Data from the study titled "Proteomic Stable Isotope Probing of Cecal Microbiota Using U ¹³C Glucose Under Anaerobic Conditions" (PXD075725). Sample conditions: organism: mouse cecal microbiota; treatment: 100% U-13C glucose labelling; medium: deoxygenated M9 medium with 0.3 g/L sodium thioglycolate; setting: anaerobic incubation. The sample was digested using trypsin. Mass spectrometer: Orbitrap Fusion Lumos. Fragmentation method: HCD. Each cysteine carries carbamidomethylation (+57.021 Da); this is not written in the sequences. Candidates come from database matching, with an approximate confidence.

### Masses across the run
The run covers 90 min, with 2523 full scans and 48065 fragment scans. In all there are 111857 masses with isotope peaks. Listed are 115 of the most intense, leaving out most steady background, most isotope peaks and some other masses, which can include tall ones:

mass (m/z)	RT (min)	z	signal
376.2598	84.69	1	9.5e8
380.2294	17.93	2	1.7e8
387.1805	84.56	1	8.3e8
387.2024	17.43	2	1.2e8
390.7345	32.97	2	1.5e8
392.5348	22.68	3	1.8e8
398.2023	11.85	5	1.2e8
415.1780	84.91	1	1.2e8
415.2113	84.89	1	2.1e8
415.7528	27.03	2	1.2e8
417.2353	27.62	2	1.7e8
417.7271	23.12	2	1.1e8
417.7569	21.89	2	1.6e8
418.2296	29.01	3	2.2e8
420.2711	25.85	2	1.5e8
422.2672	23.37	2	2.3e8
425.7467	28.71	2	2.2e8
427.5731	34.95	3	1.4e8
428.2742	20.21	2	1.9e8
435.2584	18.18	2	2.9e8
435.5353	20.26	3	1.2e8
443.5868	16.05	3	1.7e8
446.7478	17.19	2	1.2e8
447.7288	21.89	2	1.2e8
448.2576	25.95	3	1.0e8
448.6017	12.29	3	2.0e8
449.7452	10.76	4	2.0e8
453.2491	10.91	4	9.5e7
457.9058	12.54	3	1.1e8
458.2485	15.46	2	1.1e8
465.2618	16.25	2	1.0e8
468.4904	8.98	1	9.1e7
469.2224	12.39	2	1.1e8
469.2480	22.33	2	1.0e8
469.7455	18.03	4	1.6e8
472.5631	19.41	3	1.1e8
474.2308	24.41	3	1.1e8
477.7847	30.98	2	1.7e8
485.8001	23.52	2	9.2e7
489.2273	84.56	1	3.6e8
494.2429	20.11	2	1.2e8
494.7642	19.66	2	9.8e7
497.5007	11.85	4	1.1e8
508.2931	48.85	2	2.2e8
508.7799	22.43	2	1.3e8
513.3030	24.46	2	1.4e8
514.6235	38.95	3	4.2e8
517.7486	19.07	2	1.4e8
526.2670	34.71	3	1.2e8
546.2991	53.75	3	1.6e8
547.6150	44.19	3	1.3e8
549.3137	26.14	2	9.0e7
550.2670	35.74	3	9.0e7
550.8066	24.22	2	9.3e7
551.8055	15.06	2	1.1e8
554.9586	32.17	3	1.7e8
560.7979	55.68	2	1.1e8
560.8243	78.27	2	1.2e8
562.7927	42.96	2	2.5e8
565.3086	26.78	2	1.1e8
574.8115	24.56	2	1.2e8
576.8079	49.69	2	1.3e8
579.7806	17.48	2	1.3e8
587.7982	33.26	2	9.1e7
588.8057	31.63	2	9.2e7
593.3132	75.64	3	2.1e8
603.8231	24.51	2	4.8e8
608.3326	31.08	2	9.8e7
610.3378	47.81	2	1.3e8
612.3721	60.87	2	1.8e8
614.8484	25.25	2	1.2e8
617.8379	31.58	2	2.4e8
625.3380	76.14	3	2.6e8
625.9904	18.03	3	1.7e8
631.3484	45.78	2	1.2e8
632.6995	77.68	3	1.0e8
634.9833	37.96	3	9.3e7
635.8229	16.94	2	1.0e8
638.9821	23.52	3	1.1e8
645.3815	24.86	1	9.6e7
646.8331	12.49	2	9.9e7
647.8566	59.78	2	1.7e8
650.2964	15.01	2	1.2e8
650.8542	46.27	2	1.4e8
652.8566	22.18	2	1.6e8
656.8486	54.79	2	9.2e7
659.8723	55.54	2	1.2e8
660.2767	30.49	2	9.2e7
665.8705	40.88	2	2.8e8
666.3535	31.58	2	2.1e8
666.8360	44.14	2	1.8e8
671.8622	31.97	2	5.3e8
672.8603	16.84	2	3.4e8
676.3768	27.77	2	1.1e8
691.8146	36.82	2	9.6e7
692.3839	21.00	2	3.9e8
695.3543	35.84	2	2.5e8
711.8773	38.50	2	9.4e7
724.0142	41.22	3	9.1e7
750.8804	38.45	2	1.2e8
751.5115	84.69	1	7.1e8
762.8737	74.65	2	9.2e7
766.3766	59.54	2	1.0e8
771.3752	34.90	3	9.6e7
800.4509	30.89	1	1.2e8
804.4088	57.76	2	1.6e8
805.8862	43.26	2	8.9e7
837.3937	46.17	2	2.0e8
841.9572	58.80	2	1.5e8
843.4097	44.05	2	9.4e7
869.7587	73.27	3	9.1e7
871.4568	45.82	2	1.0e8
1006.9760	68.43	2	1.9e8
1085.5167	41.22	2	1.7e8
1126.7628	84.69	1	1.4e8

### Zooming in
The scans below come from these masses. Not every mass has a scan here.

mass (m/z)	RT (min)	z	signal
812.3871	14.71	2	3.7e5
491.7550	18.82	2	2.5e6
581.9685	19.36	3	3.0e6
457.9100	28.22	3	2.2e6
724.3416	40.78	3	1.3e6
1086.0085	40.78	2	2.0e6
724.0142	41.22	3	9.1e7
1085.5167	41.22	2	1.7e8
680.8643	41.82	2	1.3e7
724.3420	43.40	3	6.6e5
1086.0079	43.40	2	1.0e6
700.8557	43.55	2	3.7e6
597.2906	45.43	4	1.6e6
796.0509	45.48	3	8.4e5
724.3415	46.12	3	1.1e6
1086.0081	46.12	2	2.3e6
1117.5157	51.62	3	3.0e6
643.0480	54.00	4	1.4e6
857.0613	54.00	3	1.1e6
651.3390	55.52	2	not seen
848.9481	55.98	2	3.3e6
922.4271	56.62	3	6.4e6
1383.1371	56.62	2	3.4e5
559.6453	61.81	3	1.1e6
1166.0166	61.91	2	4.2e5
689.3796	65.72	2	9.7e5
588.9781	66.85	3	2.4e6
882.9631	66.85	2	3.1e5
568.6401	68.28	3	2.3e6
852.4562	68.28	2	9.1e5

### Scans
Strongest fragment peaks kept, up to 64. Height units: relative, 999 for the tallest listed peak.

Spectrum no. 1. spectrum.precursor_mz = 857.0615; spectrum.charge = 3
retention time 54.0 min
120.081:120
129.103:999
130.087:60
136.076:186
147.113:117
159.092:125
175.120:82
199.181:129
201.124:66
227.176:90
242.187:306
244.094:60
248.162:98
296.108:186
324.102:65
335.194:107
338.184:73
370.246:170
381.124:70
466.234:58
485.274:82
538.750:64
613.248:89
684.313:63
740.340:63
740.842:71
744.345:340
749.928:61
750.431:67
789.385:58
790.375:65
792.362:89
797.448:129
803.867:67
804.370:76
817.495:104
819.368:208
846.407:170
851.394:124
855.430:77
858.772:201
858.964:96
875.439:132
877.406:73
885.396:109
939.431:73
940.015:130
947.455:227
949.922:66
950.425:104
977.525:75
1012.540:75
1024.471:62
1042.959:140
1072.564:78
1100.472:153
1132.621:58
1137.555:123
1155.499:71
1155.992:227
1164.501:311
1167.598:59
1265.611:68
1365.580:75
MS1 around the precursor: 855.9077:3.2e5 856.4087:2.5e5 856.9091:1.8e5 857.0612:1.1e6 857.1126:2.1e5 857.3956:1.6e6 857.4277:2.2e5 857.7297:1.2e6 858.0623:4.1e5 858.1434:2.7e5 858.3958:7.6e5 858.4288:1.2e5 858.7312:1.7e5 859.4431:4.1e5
Best hit: LKQDWEYLQSSDHFYYMSTK - 0.99
Ion assignments:
120.081 → imm. F
129.103 → y1-H2O
130.087 → y1-NH3
136.076 → imm. Y
147.113 → y1
242.187 → b2
248.162 → y2
335.194 → y3
370.246 → b3
466.234 → y4
485.274 → b4
538.750 → y8++
792.362 → y6
803.867 → y13++
804.370 → y13++ M+1
819.368 → y19+++
851.394 → p-NH3+++
885.396 → y14++
939.431 → y7
949.922 → y15++
950.425 → y15++ M+1
1042.959 → y16++
1100.472 → y17++
1155.499 → y18-H2O++
1155.992 → y18-NH3++
1164.501 → y18++
1365.580 → y11
Probably co-isolated: CYGADDVQEGVAIMHHENVGVSITGNSTNPTR, 4+, precursor 857.89. Ions: y1 175.120, b2 324.102, b3 381.124, y7 789.385, y8 846.407, y9 947.455

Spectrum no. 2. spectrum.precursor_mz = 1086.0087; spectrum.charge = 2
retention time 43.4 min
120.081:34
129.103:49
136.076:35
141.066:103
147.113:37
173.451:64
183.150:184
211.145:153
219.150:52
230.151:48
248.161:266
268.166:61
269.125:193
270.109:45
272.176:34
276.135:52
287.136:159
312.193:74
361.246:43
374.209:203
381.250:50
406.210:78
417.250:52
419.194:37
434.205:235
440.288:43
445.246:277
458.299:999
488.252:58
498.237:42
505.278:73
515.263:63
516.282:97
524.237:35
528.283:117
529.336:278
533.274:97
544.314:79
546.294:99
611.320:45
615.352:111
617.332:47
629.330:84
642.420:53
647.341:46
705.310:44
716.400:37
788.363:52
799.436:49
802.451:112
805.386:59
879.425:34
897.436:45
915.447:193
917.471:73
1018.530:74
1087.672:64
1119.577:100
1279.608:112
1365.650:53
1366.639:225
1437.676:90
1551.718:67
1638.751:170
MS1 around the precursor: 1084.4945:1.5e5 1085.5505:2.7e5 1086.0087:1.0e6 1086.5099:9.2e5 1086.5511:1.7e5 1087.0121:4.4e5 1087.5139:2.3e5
Best hit: GTQFVSNASCTTN[+0.9840]CLAPITK - 0.99
Ion assignments:
120.081 → imm. F
129.103 → y1-H2O
141.066 → b2-H2O
147.113 → y1
183.150 → internal PI-CO
211.145 → internal PI
230.151 → y2-H2O
248.161 → y2
269.125 → b3-H2O
270.109 → b3-NH3
276.135 → internal QF
287.136 → b3
312.193 → internal PIT
361.246 → y3
406.210 → a4
434.205 → b4
440.288 → y4-H2O
458.299 → y4
505.278 → a5
515.263 → b5-H2O
529.336 → y5
533.274 → b5
642.420 → y6
788.363 → b8-NH3
802.451 → y7
805.386 → b8
917.471 → y8
1018.530 → y9
1119.577 → y10
1279.608 → y11
1366.639 → y12
1437.676 → y13
1551.718 → y14
1638.751 → y15

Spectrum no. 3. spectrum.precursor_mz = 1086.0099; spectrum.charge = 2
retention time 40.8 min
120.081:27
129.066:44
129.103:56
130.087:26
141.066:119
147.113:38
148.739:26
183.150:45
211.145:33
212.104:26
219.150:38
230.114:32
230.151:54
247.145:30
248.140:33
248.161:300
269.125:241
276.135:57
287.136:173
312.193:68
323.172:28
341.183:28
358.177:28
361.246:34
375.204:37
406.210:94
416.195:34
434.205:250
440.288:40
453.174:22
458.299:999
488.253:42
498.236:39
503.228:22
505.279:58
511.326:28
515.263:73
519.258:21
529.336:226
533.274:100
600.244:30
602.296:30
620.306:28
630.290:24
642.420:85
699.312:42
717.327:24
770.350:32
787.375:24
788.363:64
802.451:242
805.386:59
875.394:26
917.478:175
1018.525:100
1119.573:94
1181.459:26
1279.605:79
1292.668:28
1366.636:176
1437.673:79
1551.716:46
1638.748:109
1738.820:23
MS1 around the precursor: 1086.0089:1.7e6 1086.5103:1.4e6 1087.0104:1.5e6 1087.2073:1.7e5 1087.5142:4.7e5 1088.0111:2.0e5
Same precursor as scan 2, but 3 min earlier. Shared peaks include that scan's y8, y9, y10, y11, y12, y13, y14 and y15.
Best hit: GTQFVSNASCTTN[+0.9840]CLAPITK - 0.99
Ion assignments:
120.081 → imm. F
129.103 → y1-H2O
130.087 → y1-NH3
141.066 → b2-H2O
147.113 → y1
183.150 → internal PI-CO
211.145 → internal PI
212.104 → internal TQ-H2O
219.150 → internal FV-CO
230.114 → internal TQ
230.151 → y2-H2O
247.145 → internal FV
248.140 → internal QF-CO
248.161 → y2
269.125 → b3-H2O
276.135 → internal QF
287.136 → b3
312.193 → internal PIT
361.246 → y3
375.204 → internal QFV
406.210 → a4
416.195 → b4-H2O
434.205 → b4
440.288 → y4-H2O
458.299 → y4
505.279 → a5
511.326 → y5-H2O
515.263 → b5-H2O
529.336 → y5
533.274 → b5
602.296 → b6-H2O
620.306 → b6
642.420 → y6
717.327 → b7-NH3
787.375 → b8-H2O
788.363 → b8-NH3
802.451 → y7
805.386 → b8
875.394 → b9-NH3
917.478 → y8
1018.525 → y9
1119.573 → y10
1279.605 → y11
1366.636 → y12
1437.673 → y13
1551.716 → y14
1638.748 → y15

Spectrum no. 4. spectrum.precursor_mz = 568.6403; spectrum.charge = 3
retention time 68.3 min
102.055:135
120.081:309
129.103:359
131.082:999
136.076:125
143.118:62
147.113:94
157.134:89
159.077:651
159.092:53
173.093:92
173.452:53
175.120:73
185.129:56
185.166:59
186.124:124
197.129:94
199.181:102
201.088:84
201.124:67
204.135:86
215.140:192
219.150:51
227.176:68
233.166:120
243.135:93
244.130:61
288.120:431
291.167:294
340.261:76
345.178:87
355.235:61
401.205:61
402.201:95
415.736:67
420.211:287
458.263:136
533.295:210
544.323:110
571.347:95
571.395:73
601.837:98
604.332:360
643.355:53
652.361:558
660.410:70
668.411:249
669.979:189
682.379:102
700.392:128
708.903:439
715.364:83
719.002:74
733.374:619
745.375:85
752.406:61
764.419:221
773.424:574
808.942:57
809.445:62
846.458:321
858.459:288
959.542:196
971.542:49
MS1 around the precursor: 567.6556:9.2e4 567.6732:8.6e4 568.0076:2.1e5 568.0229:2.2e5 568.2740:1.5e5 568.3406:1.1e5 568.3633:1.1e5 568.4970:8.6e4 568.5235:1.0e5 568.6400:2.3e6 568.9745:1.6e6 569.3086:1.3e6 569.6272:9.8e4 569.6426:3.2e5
Best hit: SAEITDKLIEAIESGK - 0.99
Ion assignments:
102.055 → imm. E
129.103 → y1-H2O
131.082 → a2
147.113 → y1
157.134 → internal AI-CO
159.077 → b2
173.093 → internal AE-CO
185.129 → internal AI
186.124 → y2-H2O
197.129 → internal IT-H2O
199.181 → internal LI-CO
201.088 → internal AE
204.135 → y2
215.140 → internal IT
227.176 → internal LI
243.135 → internal EI
244.130 → internal DK
288.120 → b3
291.167 → y3
345.178 → internal TDK
401.205 → b4
402.201 → y4-H2O
420.211 → y4
458.263 → internal ITDK
533.295 → y5
544.323 → y10++
601.837 → y11++
604.332 → y6
643.355 → y12-H2O++
652.361 → y12++
700.392 → y13-NH3++
708.903 → y13++
715.364 → y7-H2O
733.374 → y7
745.375 → b7
764.419 → y14-H2O++
773.424 → y14++
808.942 → y15++
809.445 → y15++ M+1
846.458 → y8
858.459 → b8
959.542 → y9
971.542 → b9

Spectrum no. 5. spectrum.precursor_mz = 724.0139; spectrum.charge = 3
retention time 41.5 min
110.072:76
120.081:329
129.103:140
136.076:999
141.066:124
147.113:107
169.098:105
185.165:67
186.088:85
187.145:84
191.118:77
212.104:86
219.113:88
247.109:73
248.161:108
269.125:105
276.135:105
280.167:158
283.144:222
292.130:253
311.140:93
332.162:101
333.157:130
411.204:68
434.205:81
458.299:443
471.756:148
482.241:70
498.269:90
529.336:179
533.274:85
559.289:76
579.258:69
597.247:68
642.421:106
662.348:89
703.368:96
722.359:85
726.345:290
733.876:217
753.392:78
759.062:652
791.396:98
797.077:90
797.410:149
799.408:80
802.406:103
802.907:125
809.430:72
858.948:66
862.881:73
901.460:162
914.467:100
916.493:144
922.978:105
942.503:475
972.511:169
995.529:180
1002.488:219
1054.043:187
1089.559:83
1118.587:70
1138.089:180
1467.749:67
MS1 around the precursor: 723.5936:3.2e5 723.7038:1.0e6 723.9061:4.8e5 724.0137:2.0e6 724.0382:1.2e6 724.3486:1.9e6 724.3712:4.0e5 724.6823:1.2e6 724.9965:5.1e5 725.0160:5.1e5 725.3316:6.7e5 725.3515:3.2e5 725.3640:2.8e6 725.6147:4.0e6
Relative to scan 2, the neutral mass is about 0.98 Da lighter. Shared peaks include that scan's b4, b5, y1, y2, y4, y5 and y6. Shifted by that mass: that scan's y8 to 916.493, y10 to 1118.587.
Best hit: GTQFVSNASCTTNCLAPITK - 0.90
Ion assignments:
120.081 → imm. F
129.103 → y1-H2O
141.066 → b2-H2O
147.113 → y1
248.161 → y2
269.125 → b3-H2O
434.205 → b4
458.299 → y4
529.336 → y5
533.274 → b5
642.421 → y6
916.493 → y8
1118.587 → y10

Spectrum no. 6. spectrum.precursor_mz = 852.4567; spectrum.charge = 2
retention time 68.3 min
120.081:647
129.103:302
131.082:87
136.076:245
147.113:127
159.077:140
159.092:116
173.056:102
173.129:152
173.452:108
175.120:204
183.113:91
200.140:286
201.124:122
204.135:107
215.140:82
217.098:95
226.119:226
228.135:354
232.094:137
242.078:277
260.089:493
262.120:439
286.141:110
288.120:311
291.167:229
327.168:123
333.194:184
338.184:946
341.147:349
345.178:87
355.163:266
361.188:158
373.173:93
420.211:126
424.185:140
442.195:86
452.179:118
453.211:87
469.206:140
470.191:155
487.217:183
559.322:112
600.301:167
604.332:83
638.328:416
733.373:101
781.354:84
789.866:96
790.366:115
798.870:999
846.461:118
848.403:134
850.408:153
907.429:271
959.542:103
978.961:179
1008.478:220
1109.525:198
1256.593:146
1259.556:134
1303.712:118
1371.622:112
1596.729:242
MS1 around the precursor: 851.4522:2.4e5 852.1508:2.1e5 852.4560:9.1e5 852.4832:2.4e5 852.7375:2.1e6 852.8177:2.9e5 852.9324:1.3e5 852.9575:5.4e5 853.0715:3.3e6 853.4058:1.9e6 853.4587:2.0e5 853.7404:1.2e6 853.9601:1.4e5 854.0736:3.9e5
Same neutral mass as scan 4, at another charge and at about the same time. Recurring here: scan 4's y1, y2, y3, y4, y6, y7, y8 and y9.
Best hit: SAEITDKLIEAIESGK - 0.90
Ion assignments:
129.103 → y1-H2O
131.082 → a2
147.113 → y1
159.077 → b2
204.135 → y2
288.120 → b3
291.167 → y3
420.211 → y4
604.332 → y6
733.373 → y7
846.461 → y8
959.542 → y9
1303.712 → y12

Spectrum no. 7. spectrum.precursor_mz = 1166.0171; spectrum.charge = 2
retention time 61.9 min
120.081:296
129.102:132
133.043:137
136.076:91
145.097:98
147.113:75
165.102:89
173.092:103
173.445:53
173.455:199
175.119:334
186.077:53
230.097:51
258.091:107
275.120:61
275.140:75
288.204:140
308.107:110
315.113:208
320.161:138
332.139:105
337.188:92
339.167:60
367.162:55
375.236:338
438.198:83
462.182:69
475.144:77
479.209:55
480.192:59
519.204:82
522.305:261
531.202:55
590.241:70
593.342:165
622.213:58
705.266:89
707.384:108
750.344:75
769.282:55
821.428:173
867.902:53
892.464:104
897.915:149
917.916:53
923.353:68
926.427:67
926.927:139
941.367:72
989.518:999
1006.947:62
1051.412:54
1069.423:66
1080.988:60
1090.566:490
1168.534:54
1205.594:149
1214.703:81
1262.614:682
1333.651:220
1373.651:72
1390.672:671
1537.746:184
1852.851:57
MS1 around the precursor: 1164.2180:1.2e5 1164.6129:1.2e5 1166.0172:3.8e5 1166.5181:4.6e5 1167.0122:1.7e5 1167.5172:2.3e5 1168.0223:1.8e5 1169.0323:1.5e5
Best hit: TAFCGPCFGAGDTPANNAFSIR - 0.99
Ion assignments:
120.081 → imm. F
133.043 → imm. C(cam)
145.097 → a2
173.092 → b2
175.119 → y1
230.097 → internal PC-CO
258.091 → internal PC
288.204 → y2
308.107 → internal FC
315.113 → internal CGP
320.161 → b3
375.236 → y3
462.182 → b4-H2O
475.144 → internal CGPC
480.192 → b4
519.204 → b5-H2O
522.305 → y4
590.241 → internal PCFGAG
593.342 → y5
707.384 → y6
821.428 → y7
892.464 → y8
897.915 → y17++
917.916 → y18-NH3++
923.353 → b8-H2O
926.427 → y18++
926.927 → y18++ M+1
941.367 → b8
989.518 → y9
1051.412 → b10-H2O
1069.423 → b10
1090.566 → y10
1205.594 → y11
1262.614 → y12
1333.651 → y13
1373.651 → y14-NH3
1390.672 → y14
1537.746 → y15

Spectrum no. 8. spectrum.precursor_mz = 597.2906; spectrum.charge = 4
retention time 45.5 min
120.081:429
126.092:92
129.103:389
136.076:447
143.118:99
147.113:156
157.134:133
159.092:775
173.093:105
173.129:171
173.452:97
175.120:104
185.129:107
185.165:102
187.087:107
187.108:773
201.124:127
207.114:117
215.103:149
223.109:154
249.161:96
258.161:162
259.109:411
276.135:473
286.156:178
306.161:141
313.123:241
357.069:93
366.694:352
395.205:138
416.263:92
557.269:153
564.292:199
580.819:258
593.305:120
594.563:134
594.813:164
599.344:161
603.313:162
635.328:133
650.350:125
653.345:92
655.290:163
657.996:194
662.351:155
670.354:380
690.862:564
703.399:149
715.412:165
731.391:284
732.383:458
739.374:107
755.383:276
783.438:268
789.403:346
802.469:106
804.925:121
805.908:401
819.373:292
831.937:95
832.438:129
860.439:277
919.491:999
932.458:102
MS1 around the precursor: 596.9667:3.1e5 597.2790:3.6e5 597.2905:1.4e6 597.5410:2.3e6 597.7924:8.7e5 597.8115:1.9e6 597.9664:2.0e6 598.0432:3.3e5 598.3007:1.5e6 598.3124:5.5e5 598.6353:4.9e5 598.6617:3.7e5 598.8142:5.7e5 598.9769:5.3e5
Best hit: DVEAPTYEHDVEAQVEEVKAK - 0.90
Ion assignments:
129.103 → y1-H2O
136.076 → imm. Y
147.113 → y1
187.108 → a2
201.124 → y2-NH3
215.103 → b2
657.996 → y17+++
703.399 → y6
732.383 → y13-H2O++
802.469 → y7
805.908 → y14++

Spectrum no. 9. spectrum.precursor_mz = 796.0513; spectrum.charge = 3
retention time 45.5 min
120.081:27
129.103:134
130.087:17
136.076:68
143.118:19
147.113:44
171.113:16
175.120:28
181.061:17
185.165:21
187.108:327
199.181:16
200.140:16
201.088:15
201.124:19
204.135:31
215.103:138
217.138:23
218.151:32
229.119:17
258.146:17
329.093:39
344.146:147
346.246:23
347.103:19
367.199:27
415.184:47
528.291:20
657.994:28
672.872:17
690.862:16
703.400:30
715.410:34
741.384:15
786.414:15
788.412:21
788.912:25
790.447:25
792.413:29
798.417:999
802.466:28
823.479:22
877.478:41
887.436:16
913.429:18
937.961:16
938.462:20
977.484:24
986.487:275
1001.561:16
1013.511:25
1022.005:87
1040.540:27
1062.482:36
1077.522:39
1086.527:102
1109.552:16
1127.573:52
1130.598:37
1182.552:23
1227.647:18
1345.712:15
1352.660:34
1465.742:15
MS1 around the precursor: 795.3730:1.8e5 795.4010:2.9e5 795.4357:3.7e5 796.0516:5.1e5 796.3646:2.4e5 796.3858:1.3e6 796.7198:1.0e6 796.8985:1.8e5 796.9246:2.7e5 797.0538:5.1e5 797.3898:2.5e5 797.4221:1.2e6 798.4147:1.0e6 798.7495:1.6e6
The same neutral mass as scan 8, at another charge and at about the same time. The peaks in common include that scan's b2, y1, y6 and y7.
Best hit: DVEAPTYEHDVEAQVEEVKAK - 0.99
Ion assignments:
129.103 → y1-H2O
130.087 → y1-NH3
136.076 → imm. Y
147.113 → y1
187.108 → a2
200.140 → y2-H2O
201.088 → internal EA
201.124 → y2-NH3
215.103 → b2
218.151 → y2
229.119 → internal VE
344.146 → b3
346.246 → y3
415.184 → b4
703.400 → y6
741.384 → y13++
802.466 → y7
887.436 → y15++
937.961 → y16++
938.462 → y16++ M+1
977.484 → y17-H2O++
986.487 → y17++
1001.561 → y9
1022.005 → y18++
1077.522 → y19-H2O++
1086.527 → y19++
1130.598 → y10

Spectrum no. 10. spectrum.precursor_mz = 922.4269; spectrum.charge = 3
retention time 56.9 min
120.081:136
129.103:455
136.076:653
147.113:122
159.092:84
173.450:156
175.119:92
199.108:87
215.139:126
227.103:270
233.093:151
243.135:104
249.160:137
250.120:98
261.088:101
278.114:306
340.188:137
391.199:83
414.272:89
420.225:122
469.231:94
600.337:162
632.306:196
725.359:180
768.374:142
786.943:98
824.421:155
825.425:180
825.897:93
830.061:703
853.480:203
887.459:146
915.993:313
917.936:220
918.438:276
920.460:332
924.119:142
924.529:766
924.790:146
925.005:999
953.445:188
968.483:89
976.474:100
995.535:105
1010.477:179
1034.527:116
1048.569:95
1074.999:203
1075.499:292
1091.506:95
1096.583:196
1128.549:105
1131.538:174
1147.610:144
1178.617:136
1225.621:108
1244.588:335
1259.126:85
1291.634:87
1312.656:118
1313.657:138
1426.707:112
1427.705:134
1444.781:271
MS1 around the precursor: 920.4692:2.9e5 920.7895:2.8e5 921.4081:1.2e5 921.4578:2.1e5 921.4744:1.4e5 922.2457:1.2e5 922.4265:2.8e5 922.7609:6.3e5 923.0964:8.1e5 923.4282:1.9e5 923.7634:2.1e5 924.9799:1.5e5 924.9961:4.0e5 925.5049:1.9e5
Best hit: YNPELENAGQNPFSLDSKEPDWSK - 0.99
Ion assignments:
120.081 → imm. F
129.103 → y1-H2O
136.076 → imm. Y
147.113 → y1
159.092 → imm. W
250.120 → a2
261.088 → b2-NH3
278.114 → b2
340.188 → internal PEL
420.225 → y3
469.231 → internal PELE
632.306 → y5
768.374 → y13++
830.061 → y22+++
917.936 → y16++
918.438 → y16++ M+1
976.474 → y8
1010.477 → y18++
1074.999 → y19++
1075.499 → y19++ M+1
1091.506 → y9
1131.538 → y20++
1244.588 → y22++

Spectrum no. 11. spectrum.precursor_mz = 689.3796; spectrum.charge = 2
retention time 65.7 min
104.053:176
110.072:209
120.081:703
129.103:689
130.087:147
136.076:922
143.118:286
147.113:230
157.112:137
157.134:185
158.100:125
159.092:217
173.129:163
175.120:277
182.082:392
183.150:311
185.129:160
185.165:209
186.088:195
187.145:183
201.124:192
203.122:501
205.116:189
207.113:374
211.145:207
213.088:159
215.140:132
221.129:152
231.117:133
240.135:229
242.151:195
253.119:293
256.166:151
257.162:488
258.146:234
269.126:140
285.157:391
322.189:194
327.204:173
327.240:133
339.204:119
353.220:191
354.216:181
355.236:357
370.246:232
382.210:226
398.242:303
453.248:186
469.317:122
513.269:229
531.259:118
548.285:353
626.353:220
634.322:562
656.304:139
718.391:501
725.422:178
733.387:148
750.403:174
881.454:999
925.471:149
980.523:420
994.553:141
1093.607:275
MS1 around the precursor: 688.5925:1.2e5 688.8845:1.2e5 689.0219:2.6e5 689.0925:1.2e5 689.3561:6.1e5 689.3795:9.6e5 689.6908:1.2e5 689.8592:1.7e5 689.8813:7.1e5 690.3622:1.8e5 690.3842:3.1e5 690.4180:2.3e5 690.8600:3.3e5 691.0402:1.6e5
Best hit: AGGVLVYGIPEFR - 0.99
Ion assignments:
120.081 → imm. F
136.076 → imm. Y
175.120 → y1
186.088 → b3
257.162 → a4
285.157 → b4
322.189 → y2
327.204 → internal GGVL
370.246 → a5
398.242 → b5
531.259 → y4-NH3
548.285 → y4
718.391 → y6
881.454 → y7
980.523 → y8
1093.607 → y9

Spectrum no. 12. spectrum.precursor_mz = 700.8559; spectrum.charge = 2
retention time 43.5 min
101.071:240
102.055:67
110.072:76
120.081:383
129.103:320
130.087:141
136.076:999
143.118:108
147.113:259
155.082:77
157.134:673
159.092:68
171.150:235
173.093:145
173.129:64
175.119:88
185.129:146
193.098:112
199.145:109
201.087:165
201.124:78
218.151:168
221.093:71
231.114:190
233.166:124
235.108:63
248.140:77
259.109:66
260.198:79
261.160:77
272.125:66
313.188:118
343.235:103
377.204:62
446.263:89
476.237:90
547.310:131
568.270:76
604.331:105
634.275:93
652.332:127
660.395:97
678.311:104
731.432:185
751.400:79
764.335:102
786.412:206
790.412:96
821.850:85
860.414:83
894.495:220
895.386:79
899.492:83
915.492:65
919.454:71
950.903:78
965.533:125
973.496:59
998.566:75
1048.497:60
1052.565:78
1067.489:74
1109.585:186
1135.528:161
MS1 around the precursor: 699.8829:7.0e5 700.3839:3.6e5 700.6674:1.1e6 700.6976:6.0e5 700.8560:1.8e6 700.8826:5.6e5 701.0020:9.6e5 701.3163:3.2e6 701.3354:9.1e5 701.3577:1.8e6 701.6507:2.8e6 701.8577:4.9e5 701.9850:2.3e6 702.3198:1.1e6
Best hit: AGYGSAYALTGELK - 0.99
Ion assignments:
101.071 → a2
102.055 → imm. E
129.103 → y1-H2O
130.087 → y1-NH3
136.076 → imm. Y
147.113 → y1
260.198 → y2
446.263 → y4
547.310 → y5
660.395 → y6
731.432 → y7
894.495 → y8
965.533 → y9
1052.565 → y10
1109.585 → y11

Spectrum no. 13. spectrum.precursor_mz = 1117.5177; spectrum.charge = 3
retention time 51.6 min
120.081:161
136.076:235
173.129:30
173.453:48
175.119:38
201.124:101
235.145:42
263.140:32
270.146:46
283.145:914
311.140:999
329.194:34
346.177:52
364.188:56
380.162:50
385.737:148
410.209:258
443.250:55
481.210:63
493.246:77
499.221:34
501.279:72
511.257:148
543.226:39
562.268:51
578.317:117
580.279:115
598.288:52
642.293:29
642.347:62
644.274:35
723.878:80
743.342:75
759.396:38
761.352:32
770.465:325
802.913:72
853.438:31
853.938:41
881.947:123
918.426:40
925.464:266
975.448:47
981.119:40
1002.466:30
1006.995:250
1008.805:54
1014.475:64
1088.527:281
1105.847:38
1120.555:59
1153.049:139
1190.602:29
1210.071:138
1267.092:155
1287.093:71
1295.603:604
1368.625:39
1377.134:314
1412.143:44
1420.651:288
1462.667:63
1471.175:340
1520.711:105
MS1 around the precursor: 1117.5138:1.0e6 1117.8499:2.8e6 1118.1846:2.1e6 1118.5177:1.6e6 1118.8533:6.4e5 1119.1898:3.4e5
Best hit: FYVTSYGNNEYYSGTSAYQGNVDLRPGTAR - 0.99
Ion assignments:
120.081 → imm. F
136.076 → imm. Y
173.129 → internal VT-CO
175.119 → y1
201.124 → internal VT
235.145 → internal YV-CO
263.140 → internal YV
283.145 → a2
311.140 → b2
329.194 → y6++
346.177 → internal YVT-H2O
364.188 → internal YVT
385.737 → y7++
410.209 → b3
443.250 → y8++
493.246 → b4-H2O
501.279 → y5
511.257 → b4
578.317 → y11++
580.279 → b5-H2O
598.288 → b5
642.347 → y12++
723.878 → y13++
743.342 → b6-H2O
759.396 → y14++
761.352 → b6
770.465 → y7
802.913 → y15++
853.438 → y16++
853.938 → y16++ M+1
881.947 → y17++
925.464 → y18++
981.119 → y27+++
1006.995 → y19++
1088.527 → y20++
1153.049 → y21++
1210.071 → y22++
1267.092 → y23++
1287.093 → y24-NH3++
1295.603 → y24++
1368.625 → y25-NH3++
1377.134 → y25++
1412.143 → y26-NH3++
1420.651 → y26++
1462.667 → y27-NH3++
1471.175 → y27++
1520.711 → y28++

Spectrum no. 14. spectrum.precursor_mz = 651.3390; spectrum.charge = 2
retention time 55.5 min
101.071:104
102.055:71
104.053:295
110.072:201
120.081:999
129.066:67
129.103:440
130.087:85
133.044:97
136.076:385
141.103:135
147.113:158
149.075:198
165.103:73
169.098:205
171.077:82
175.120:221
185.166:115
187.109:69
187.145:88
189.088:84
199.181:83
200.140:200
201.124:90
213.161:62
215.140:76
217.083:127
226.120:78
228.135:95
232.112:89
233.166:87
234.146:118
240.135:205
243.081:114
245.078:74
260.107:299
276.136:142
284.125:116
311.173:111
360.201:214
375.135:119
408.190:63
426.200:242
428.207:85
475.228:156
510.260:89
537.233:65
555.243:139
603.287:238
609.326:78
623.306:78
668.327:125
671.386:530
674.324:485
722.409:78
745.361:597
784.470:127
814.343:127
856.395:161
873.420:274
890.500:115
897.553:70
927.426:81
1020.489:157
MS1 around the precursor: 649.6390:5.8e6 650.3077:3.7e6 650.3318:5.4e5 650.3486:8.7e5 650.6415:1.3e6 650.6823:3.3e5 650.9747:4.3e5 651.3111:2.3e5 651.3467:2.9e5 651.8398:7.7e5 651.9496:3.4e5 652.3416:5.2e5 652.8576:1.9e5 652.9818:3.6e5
Best hit: no peptide assigned

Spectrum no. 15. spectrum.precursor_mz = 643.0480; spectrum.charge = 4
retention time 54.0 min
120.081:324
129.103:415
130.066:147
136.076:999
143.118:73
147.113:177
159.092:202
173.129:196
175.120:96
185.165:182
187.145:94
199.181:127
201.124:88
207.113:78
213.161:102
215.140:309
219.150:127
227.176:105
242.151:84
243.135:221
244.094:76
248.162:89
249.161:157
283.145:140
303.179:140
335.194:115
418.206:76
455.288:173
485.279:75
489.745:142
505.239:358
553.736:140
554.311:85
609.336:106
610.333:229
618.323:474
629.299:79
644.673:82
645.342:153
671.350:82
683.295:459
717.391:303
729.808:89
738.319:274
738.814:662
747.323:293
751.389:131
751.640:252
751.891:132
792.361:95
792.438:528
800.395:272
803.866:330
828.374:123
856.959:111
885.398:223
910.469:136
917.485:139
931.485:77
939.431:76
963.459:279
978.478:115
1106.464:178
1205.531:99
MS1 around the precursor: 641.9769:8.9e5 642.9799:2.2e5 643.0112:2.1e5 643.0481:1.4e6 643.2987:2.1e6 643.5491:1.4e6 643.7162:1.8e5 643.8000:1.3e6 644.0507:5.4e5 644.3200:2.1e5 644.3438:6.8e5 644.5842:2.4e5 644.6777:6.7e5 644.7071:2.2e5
The same neutral mass as scan 1, in a different charge state and at about the same time. Shared peaks include scan 1's y1, y2, y3, y6, y7, y13++ and y14++.
Best hit: LKQDWEYLQSSDHFYYMSTK - 0.99
Ion assignments:
120.081 → imm. F
129.103 → y1-H2O
136.076 → imm. Y
147.113 → y1
242.151 → internal LQ
244.094 → internal QD
248.162 → y2
335.194 → y3
629.299 → y5
671.350 → b5
683.295 → y11++
738.319 → y12-H2O++
738.814 → y12-NH3++
747.323 → y12++
792.361 → y6
800.395 → b6
803.866 → y13++
885.398 → y14++
939.431 → y7
963.459 → b7

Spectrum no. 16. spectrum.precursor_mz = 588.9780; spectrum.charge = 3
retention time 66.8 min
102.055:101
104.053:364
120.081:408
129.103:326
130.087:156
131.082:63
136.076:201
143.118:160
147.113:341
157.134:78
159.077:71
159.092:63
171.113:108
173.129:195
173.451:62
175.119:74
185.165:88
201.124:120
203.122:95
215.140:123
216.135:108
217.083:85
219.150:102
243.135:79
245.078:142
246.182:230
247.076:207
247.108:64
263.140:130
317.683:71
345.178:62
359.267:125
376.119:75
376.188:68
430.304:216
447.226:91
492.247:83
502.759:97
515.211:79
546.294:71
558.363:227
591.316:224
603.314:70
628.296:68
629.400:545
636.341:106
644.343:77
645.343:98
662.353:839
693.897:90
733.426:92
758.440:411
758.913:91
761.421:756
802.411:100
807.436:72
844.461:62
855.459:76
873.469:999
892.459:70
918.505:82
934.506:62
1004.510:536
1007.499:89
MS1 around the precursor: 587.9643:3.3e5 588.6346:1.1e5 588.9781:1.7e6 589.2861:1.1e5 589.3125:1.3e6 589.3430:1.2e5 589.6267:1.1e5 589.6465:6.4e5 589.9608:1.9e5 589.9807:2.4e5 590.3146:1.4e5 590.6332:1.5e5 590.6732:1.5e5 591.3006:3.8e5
Best hit: SKEFVAVMDEAQALVK - 0.99
Ion assignments:
102.055 → imm. E
104.053 → imm. M
120.081 → imm. F
129.103 → y1-H2O
130.087 → y1-NH3
143.118 → internal VA-CO
147.113 → y1
171.113 → internal VA
216.135 → b2
217.083 → internal DE-CO
245.078 → internal DE
246.182 → y2
247.076 → internal MD
345.178 → b3
359.267 → y3
376.119 → internal MDE
376.188 → internal EFV
430.304 → y4
447.226 → internal EFVA
492.247 → b4
502.759 → y9++
558.363 → y5
591.316 → b5
629.400 → y6
644.343 → b6-H2O
662.353 → b6
733.426 → a7
758.440 → y7
761.421 → b7
855.459 → y8-H2O
873.469 → y8
892.459 → b8
1004.510 → y9
1007.499 → b9

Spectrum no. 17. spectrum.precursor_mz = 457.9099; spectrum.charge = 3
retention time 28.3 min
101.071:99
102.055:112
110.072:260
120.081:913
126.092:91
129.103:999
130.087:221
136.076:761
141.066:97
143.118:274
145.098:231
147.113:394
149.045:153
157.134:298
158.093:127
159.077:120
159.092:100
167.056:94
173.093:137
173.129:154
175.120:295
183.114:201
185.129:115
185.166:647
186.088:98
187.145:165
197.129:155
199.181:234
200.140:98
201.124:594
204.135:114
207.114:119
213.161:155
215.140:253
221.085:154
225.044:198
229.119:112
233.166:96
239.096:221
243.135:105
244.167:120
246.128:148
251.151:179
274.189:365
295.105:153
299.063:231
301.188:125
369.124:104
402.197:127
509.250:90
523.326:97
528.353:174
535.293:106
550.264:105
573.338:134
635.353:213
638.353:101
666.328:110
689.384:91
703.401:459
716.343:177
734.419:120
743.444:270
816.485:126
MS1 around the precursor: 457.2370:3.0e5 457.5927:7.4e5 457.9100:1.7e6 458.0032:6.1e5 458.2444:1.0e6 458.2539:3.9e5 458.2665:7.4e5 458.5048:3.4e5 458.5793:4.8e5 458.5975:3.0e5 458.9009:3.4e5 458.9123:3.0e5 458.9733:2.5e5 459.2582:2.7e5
Best hit: DLKFETDFTKK - 0.90
Ion assignments:
102.055 → imm. E
120.081 → imm. F
129.103 → y1-H2O
130.087 → y1-NH3
147.113 → y1
201.124 → a2
229.119 → b2
523.326 → y4
638.353 → y5

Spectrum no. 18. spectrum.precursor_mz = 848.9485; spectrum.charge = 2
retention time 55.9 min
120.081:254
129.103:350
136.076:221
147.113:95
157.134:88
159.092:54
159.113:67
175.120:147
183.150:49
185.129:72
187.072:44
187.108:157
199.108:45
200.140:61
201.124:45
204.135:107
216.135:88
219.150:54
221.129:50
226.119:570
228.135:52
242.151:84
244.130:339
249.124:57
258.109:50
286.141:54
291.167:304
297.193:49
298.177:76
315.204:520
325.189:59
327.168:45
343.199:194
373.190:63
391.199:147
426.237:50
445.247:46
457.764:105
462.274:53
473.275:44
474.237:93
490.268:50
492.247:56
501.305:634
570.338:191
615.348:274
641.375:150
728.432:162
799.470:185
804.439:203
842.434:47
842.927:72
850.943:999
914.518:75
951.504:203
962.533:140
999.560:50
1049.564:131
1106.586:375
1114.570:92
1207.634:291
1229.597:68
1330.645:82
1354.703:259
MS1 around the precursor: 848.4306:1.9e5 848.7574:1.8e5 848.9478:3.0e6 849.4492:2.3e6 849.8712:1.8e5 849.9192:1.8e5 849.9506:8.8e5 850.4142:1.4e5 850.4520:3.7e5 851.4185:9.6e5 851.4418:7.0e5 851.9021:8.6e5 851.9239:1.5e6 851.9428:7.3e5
Best hit: VSGVFTGSYALNPISGK - 0.99
Ion assignments:
120.081 → imm. F
129.103 → y1-H2O
136.076 → imm. Y
147.113 → y1
157.134 → internal AL-CO
159.113 → a2
185.129 → internal AL
187.108 → b2
200.140 → internal LN-CO
201.124 → internal IS
204.135 → y2
216.135 → a3
221.129 → internal FT-CO
226.119 → b3-H2O
228.135 → internal LN
244.130 → b3
249.124 → internal FT
291.167 → y3
298.177 → internal PIS
315.204 → a4
325.189 → b4-H2O
343.199 → b4
391.199 → internal SGVF
462.274 → a5
490.268 → b5
501.305 → y5
615.348 → y6
728.432 → y7
799.470 → y8
962.533 → y9
1049.564 → y10
1106.586 → y11
1207.634 → y12
1354.703 → y13

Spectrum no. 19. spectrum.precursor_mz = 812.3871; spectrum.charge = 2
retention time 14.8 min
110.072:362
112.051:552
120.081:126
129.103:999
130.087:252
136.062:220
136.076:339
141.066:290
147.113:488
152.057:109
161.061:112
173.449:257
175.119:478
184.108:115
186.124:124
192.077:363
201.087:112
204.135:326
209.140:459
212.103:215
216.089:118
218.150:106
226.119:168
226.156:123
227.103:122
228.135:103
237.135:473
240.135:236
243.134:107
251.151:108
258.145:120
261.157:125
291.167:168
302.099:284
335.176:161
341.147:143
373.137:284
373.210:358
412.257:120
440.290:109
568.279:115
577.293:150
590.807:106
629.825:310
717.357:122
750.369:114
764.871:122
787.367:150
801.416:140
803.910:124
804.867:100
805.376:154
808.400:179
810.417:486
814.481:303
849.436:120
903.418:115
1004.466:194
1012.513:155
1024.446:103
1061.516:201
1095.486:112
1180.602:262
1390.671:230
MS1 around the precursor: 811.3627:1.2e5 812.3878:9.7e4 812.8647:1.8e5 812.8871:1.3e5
Best hit: DDAAAPAPKPAMDPEK - 0.90
Ion assignments:
129.103 → y1-H2O
130.087 → y1-NH3
147.113 → y1
258.145 → y2-H2O
302.099 → b3
373.137 → b4
373.210 → y3
590.807 → y11++
787.367 → y7
1012.513 → y9
1180.602 → y11

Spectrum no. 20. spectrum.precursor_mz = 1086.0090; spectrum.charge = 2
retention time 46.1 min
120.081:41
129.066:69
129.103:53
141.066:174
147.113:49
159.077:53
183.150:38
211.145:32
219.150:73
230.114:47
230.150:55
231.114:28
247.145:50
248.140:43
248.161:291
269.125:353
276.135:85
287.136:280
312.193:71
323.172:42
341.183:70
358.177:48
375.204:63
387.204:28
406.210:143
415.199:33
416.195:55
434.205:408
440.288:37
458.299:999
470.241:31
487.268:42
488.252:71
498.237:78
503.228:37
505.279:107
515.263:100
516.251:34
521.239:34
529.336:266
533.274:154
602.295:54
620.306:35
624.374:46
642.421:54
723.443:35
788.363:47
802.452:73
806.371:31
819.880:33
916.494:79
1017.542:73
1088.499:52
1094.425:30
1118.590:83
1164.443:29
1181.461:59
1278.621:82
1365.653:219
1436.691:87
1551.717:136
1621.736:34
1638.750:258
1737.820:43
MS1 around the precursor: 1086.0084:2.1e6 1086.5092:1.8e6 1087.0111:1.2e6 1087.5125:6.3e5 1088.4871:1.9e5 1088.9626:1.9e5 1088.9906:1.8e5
Same precursor as scan 2, but 3 min later. A modification may sit on another residue here, which would move the fragments between the two sites. Shared peaks include that scan's y1, y2, y4, y5, y6, y7, y14 and y15.
Best hit: GTQFVSN[+0.9840]ASCTTNCLAPITK - 0.99
Ion assignments:
120.081 → imm. F
129.103 → y1-H2O
141.066 → b2-H2O
147.113 → y1
159.077 → b2
183.150 → internal PI-CO
211.145 → internal PI
219.150 → internal FV-CO
230.114 → internal TQ
230.150 → y2-H2O
247.145 → internal FV
248.140 → internal QF-CO
248.161 → y2
269.125 → b3-H2O
276.135 → internal QF
287.136 → b3
312.193 → internal PIT
375.204 → internal QFV
406.210 → a4
416.195 → b4-H2O
434.205 → b4
440.288 → y4-H2O
458.299 → y4
505.279 → a5
515.263 → b5-H2O
516.251 → b5-NH3
529.336 → y5
533.274 → b5
602.295 → b6-H2O
620.306 → b6
642.421 → y6
788.363 → b8-H2O
802.452 → y7
806.371 → b8
819.880 → y15++
916.494 → y8
1017.542 → y9
1118.590 → y10
1278.621 → y11
1365.653 → y12
1436.691 → y13
1551.717 → y14
1621.736 → y15-NH3
1638.750 → y15
1737.820 → y16

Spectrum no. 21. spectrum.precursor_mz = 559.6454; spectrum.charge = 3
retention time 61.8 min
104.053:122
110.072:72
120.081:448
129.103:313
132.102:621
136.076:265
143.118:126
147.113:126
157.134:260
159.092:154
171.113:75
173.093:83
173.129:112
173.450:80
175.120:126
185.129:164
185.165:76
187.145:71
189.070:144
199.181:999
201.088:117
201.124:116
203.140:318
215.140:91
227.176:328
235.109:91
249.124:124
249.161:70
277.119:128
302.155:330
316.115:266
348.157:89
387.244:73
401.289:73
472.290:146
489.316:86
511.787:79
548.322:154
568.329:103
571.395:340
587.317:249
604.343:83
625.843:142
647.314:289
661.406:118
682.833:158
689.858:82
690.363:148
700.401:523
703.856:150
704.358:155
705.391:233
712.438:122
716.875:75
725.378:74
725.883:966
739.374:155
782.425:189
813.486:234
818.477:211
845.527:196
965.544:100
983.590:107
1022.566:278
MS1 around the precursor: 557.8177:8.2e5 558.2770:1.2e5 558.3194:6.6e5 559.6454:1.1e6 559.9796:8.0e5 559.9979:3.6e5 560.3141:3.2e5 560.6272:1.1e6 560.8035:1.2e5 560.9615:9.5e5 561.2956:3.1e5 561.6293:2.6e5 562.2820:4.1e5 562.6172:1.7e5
Best hit: IIAEDLGFLTDSVRK - 0.99
Ion assignments:
120.081 → imm. F
129.103 → y1-H2O
147.113 → y1
199.181 → a2
227.176 → b2
316.115 → internal AED
472.290 → y4-NH3
489.316 → y4
511.787 → y9++
568.329 → y10++
587.317 → y5-NH3
604.343 → y5
625.843 → y11++
690.363 → y12++
705.391 → y6
716.875 → y13-H2O++
725.883 → y13++
782.425 → y14++
818.477 → y7
965.544 → y8
1022.566 → y9

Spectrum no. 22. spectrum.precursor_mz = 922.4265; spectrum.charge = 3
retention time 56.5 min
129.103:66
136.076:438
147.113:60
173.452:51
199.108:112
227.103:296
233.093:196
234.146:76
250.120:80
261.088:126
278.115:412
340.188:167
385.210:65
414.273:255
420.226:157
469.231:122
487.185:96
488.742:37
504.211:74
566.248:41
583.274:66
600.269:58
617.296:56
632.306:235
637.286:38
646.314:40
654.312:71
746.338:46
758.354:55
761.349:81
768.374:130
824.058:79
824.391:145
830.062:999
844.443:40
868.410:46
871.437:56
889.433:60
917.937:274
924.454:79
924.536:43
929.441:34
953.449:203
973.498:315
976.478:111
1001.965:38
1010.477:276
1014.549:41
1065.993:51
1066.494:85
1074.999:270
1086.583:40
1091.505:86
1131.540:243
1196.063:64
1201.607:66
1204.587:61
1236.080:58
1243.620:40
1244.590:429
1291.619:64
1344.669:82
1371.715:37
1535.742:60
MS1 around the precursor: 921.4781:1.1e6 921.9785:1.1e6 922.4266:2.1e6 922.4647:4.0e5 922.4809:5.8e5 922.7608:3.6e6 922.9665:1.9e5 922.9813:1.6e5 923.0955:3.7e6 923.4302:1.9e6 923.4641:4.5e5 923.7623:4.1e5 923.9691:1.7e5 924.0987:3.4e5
The same precursor as scan 10 and at about the same time. Recurring here: scan 10's y9, y13++, y16++, y18++, y19++, y20++, y22++ and y22+++.
Best hit: YNPELENAGQNPFSLDSKEPDWSK - 0.99
Ion assignments:
129.103 → y1-H2O
136.076 → imm. Y
147.113 → y1
199.108 → internal PE-CO
227.103 → internal PE
234.146 → y2
250.120 → a2
261.088 → b2-NH3
278.115 → b2
340.188 → internal PEL
420.226 → y3
469.231 → internal PELE
487.185 → b4-NH3
488.742 → y8++
504.211 → b4
583.274 → internal PELEN
600.269 → b5-NH3
617.296 → b5
632.306 → y5
646.314 → y11++
654.312 → internal PELENA
746.338 → b6
761.349 → y6
768.374 → y13++
830.062 → y22+++
871.437 → y7-H2O
917.937 → y16++
953.449 → y17++
976.478 → y8
1001.965 → y18-NH3++
1010.477 → y18++
1065.993 → y19-H2O++
1066.494 → y19-NH3++
1074.999 → y19++
1091.505 → y9
1131.540 → y20++
1196.063 → y21++
1204.587 → y10
1236.080 → y22-NH3++
1244.590 → y22++
1291.619 → y11
1535.742 → y13

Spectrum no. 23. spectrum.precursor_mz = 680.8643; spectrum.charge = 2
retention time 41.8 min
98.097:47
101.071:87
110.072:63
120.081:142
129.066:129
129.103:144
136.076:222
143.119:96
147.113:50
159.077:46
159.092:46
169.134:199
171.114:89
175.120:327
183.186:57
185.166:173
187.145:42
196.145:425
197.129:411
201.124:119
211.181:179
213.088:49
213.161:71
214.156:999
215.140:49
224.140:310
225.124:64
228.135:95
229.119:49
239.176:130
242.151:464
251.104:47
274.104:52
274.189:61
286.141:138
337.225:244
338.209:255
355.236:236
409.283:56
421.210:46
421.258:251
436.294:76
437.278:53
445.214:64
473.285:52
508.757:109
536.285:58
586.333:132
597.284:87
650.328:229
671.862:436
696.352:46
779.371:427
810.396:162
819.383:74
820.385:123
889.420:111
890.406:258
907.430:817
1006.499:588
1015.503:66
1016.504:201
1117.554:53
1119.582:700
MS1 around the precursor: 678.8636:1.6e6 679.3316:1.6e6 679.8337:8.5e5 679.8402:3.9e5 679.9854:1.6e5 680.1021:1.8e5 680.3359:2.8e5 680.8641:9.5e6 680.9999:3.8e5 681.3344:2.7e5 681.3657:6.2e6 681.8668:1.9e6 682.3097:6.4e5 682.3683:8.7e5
Best hit: QLLVQENDFVR - 0.50; QILVQENDFVR - 0.50
I/L variants: identical fragment masses.
Ion assignments, assuming the first:
101.071 → a1
120.081 → imm. F
175.120 → y1
185.166 → internal LV-CO
213.161 → internal LV
214.156 → a2
224.140 → b2-H2O
225.124 → b2-NH3
228.135 → internal VQ
242.151 → b2
274.189 → y2
337.225 → b3-H2O
338.209 → b3-NH3
355.236 → b3
421.258 → y3
436.294 → b4-H2O
437.278 → b4-NH3
445.214 → y7-H2O++
536.285 → y4
650.328 → y5
671.862 → p-H2O++
779.371 → y6
889.420 → y7-H2O
890.406 → y7-NH3
907.430 → y7
1006.499 → y8
1119.582 → y9
Probably co-isolated: VADYVNVMYAGR, 2+, precursor 679.33. Ions: b2 171.114, b3 286.141, y5 597.284, y6 696.352, y7 810.396

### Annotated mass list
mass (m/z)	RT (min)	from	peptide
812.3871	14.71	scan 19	DDAAAPAPKPAMDPEK
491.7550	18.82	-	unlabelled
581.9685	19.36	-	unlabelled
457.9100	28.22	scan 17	DLKFETDFTKK
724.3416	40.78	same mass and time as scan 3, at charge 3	GTQFVSNASCTTN[+0.9840]CLAPITK
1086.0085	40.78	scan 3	GTQFVSNASCTTN[+0.9840]CLAPITK
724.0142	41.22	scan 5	GTQFVSNASCTTNCLAPITK
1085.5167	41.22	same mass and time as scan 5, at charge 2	GTQFVSNASCTTNCLAPITK
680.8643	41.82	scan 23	QLLVQENDFVR (I or L uncertain)
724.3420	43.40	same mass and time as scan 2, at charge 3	GTQFVSNASCTTN[+0.9840]CLAPITK
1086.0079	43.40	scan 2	GTQFVSNASCTTN[+0.9840]CLAPITK
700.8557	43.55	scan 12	AGYGSAYALTGELK
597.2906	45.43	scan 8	DVEAPTYEHDVEAQVEEVKAK
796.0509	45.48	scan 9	DVEAPTYEHDVEAQVEEVKAK
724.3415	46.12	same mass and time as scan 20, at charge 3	GTQFVSN[+0.9840]ASCTTNCLAPITK
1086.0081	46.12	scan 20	GTQFVSN[+0.9840]ASCTTNCLAPITK
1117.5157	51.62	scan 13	FYVTSYGNNEYYSGTSAYQGNVDLRPGTAR
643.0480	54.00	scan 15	LKQDWEYLQSSDHFYYMSTK
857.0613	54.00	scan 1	LKQDWEYLQSSDHFYYMSTK
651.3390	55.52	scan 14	unlabelled
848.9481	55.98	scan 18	VSGVFTGSYALNPISGK
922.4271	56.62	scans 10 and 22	YNPELENAGQNPFSLDSKEPDWSK
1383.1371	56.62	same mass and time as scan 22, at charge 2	YNPELENAGQNPFSLDSKEPDWSK
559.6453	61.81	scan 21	IIAEDLGFLTDSVRK
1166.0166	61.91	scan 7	TAFCGPCFGAGDTPANNAFSIR
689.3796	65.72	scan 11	AGGVLVYGIPEFR
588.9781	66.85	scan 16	SKEFVAVMDEAQALVK
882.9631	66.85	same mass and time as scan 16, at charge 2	SKEFVAVMDEAQALVK
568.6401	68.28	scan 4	SAEITDKLIEAIESGK
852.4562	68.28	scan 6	SAEITDKLIEAIESGK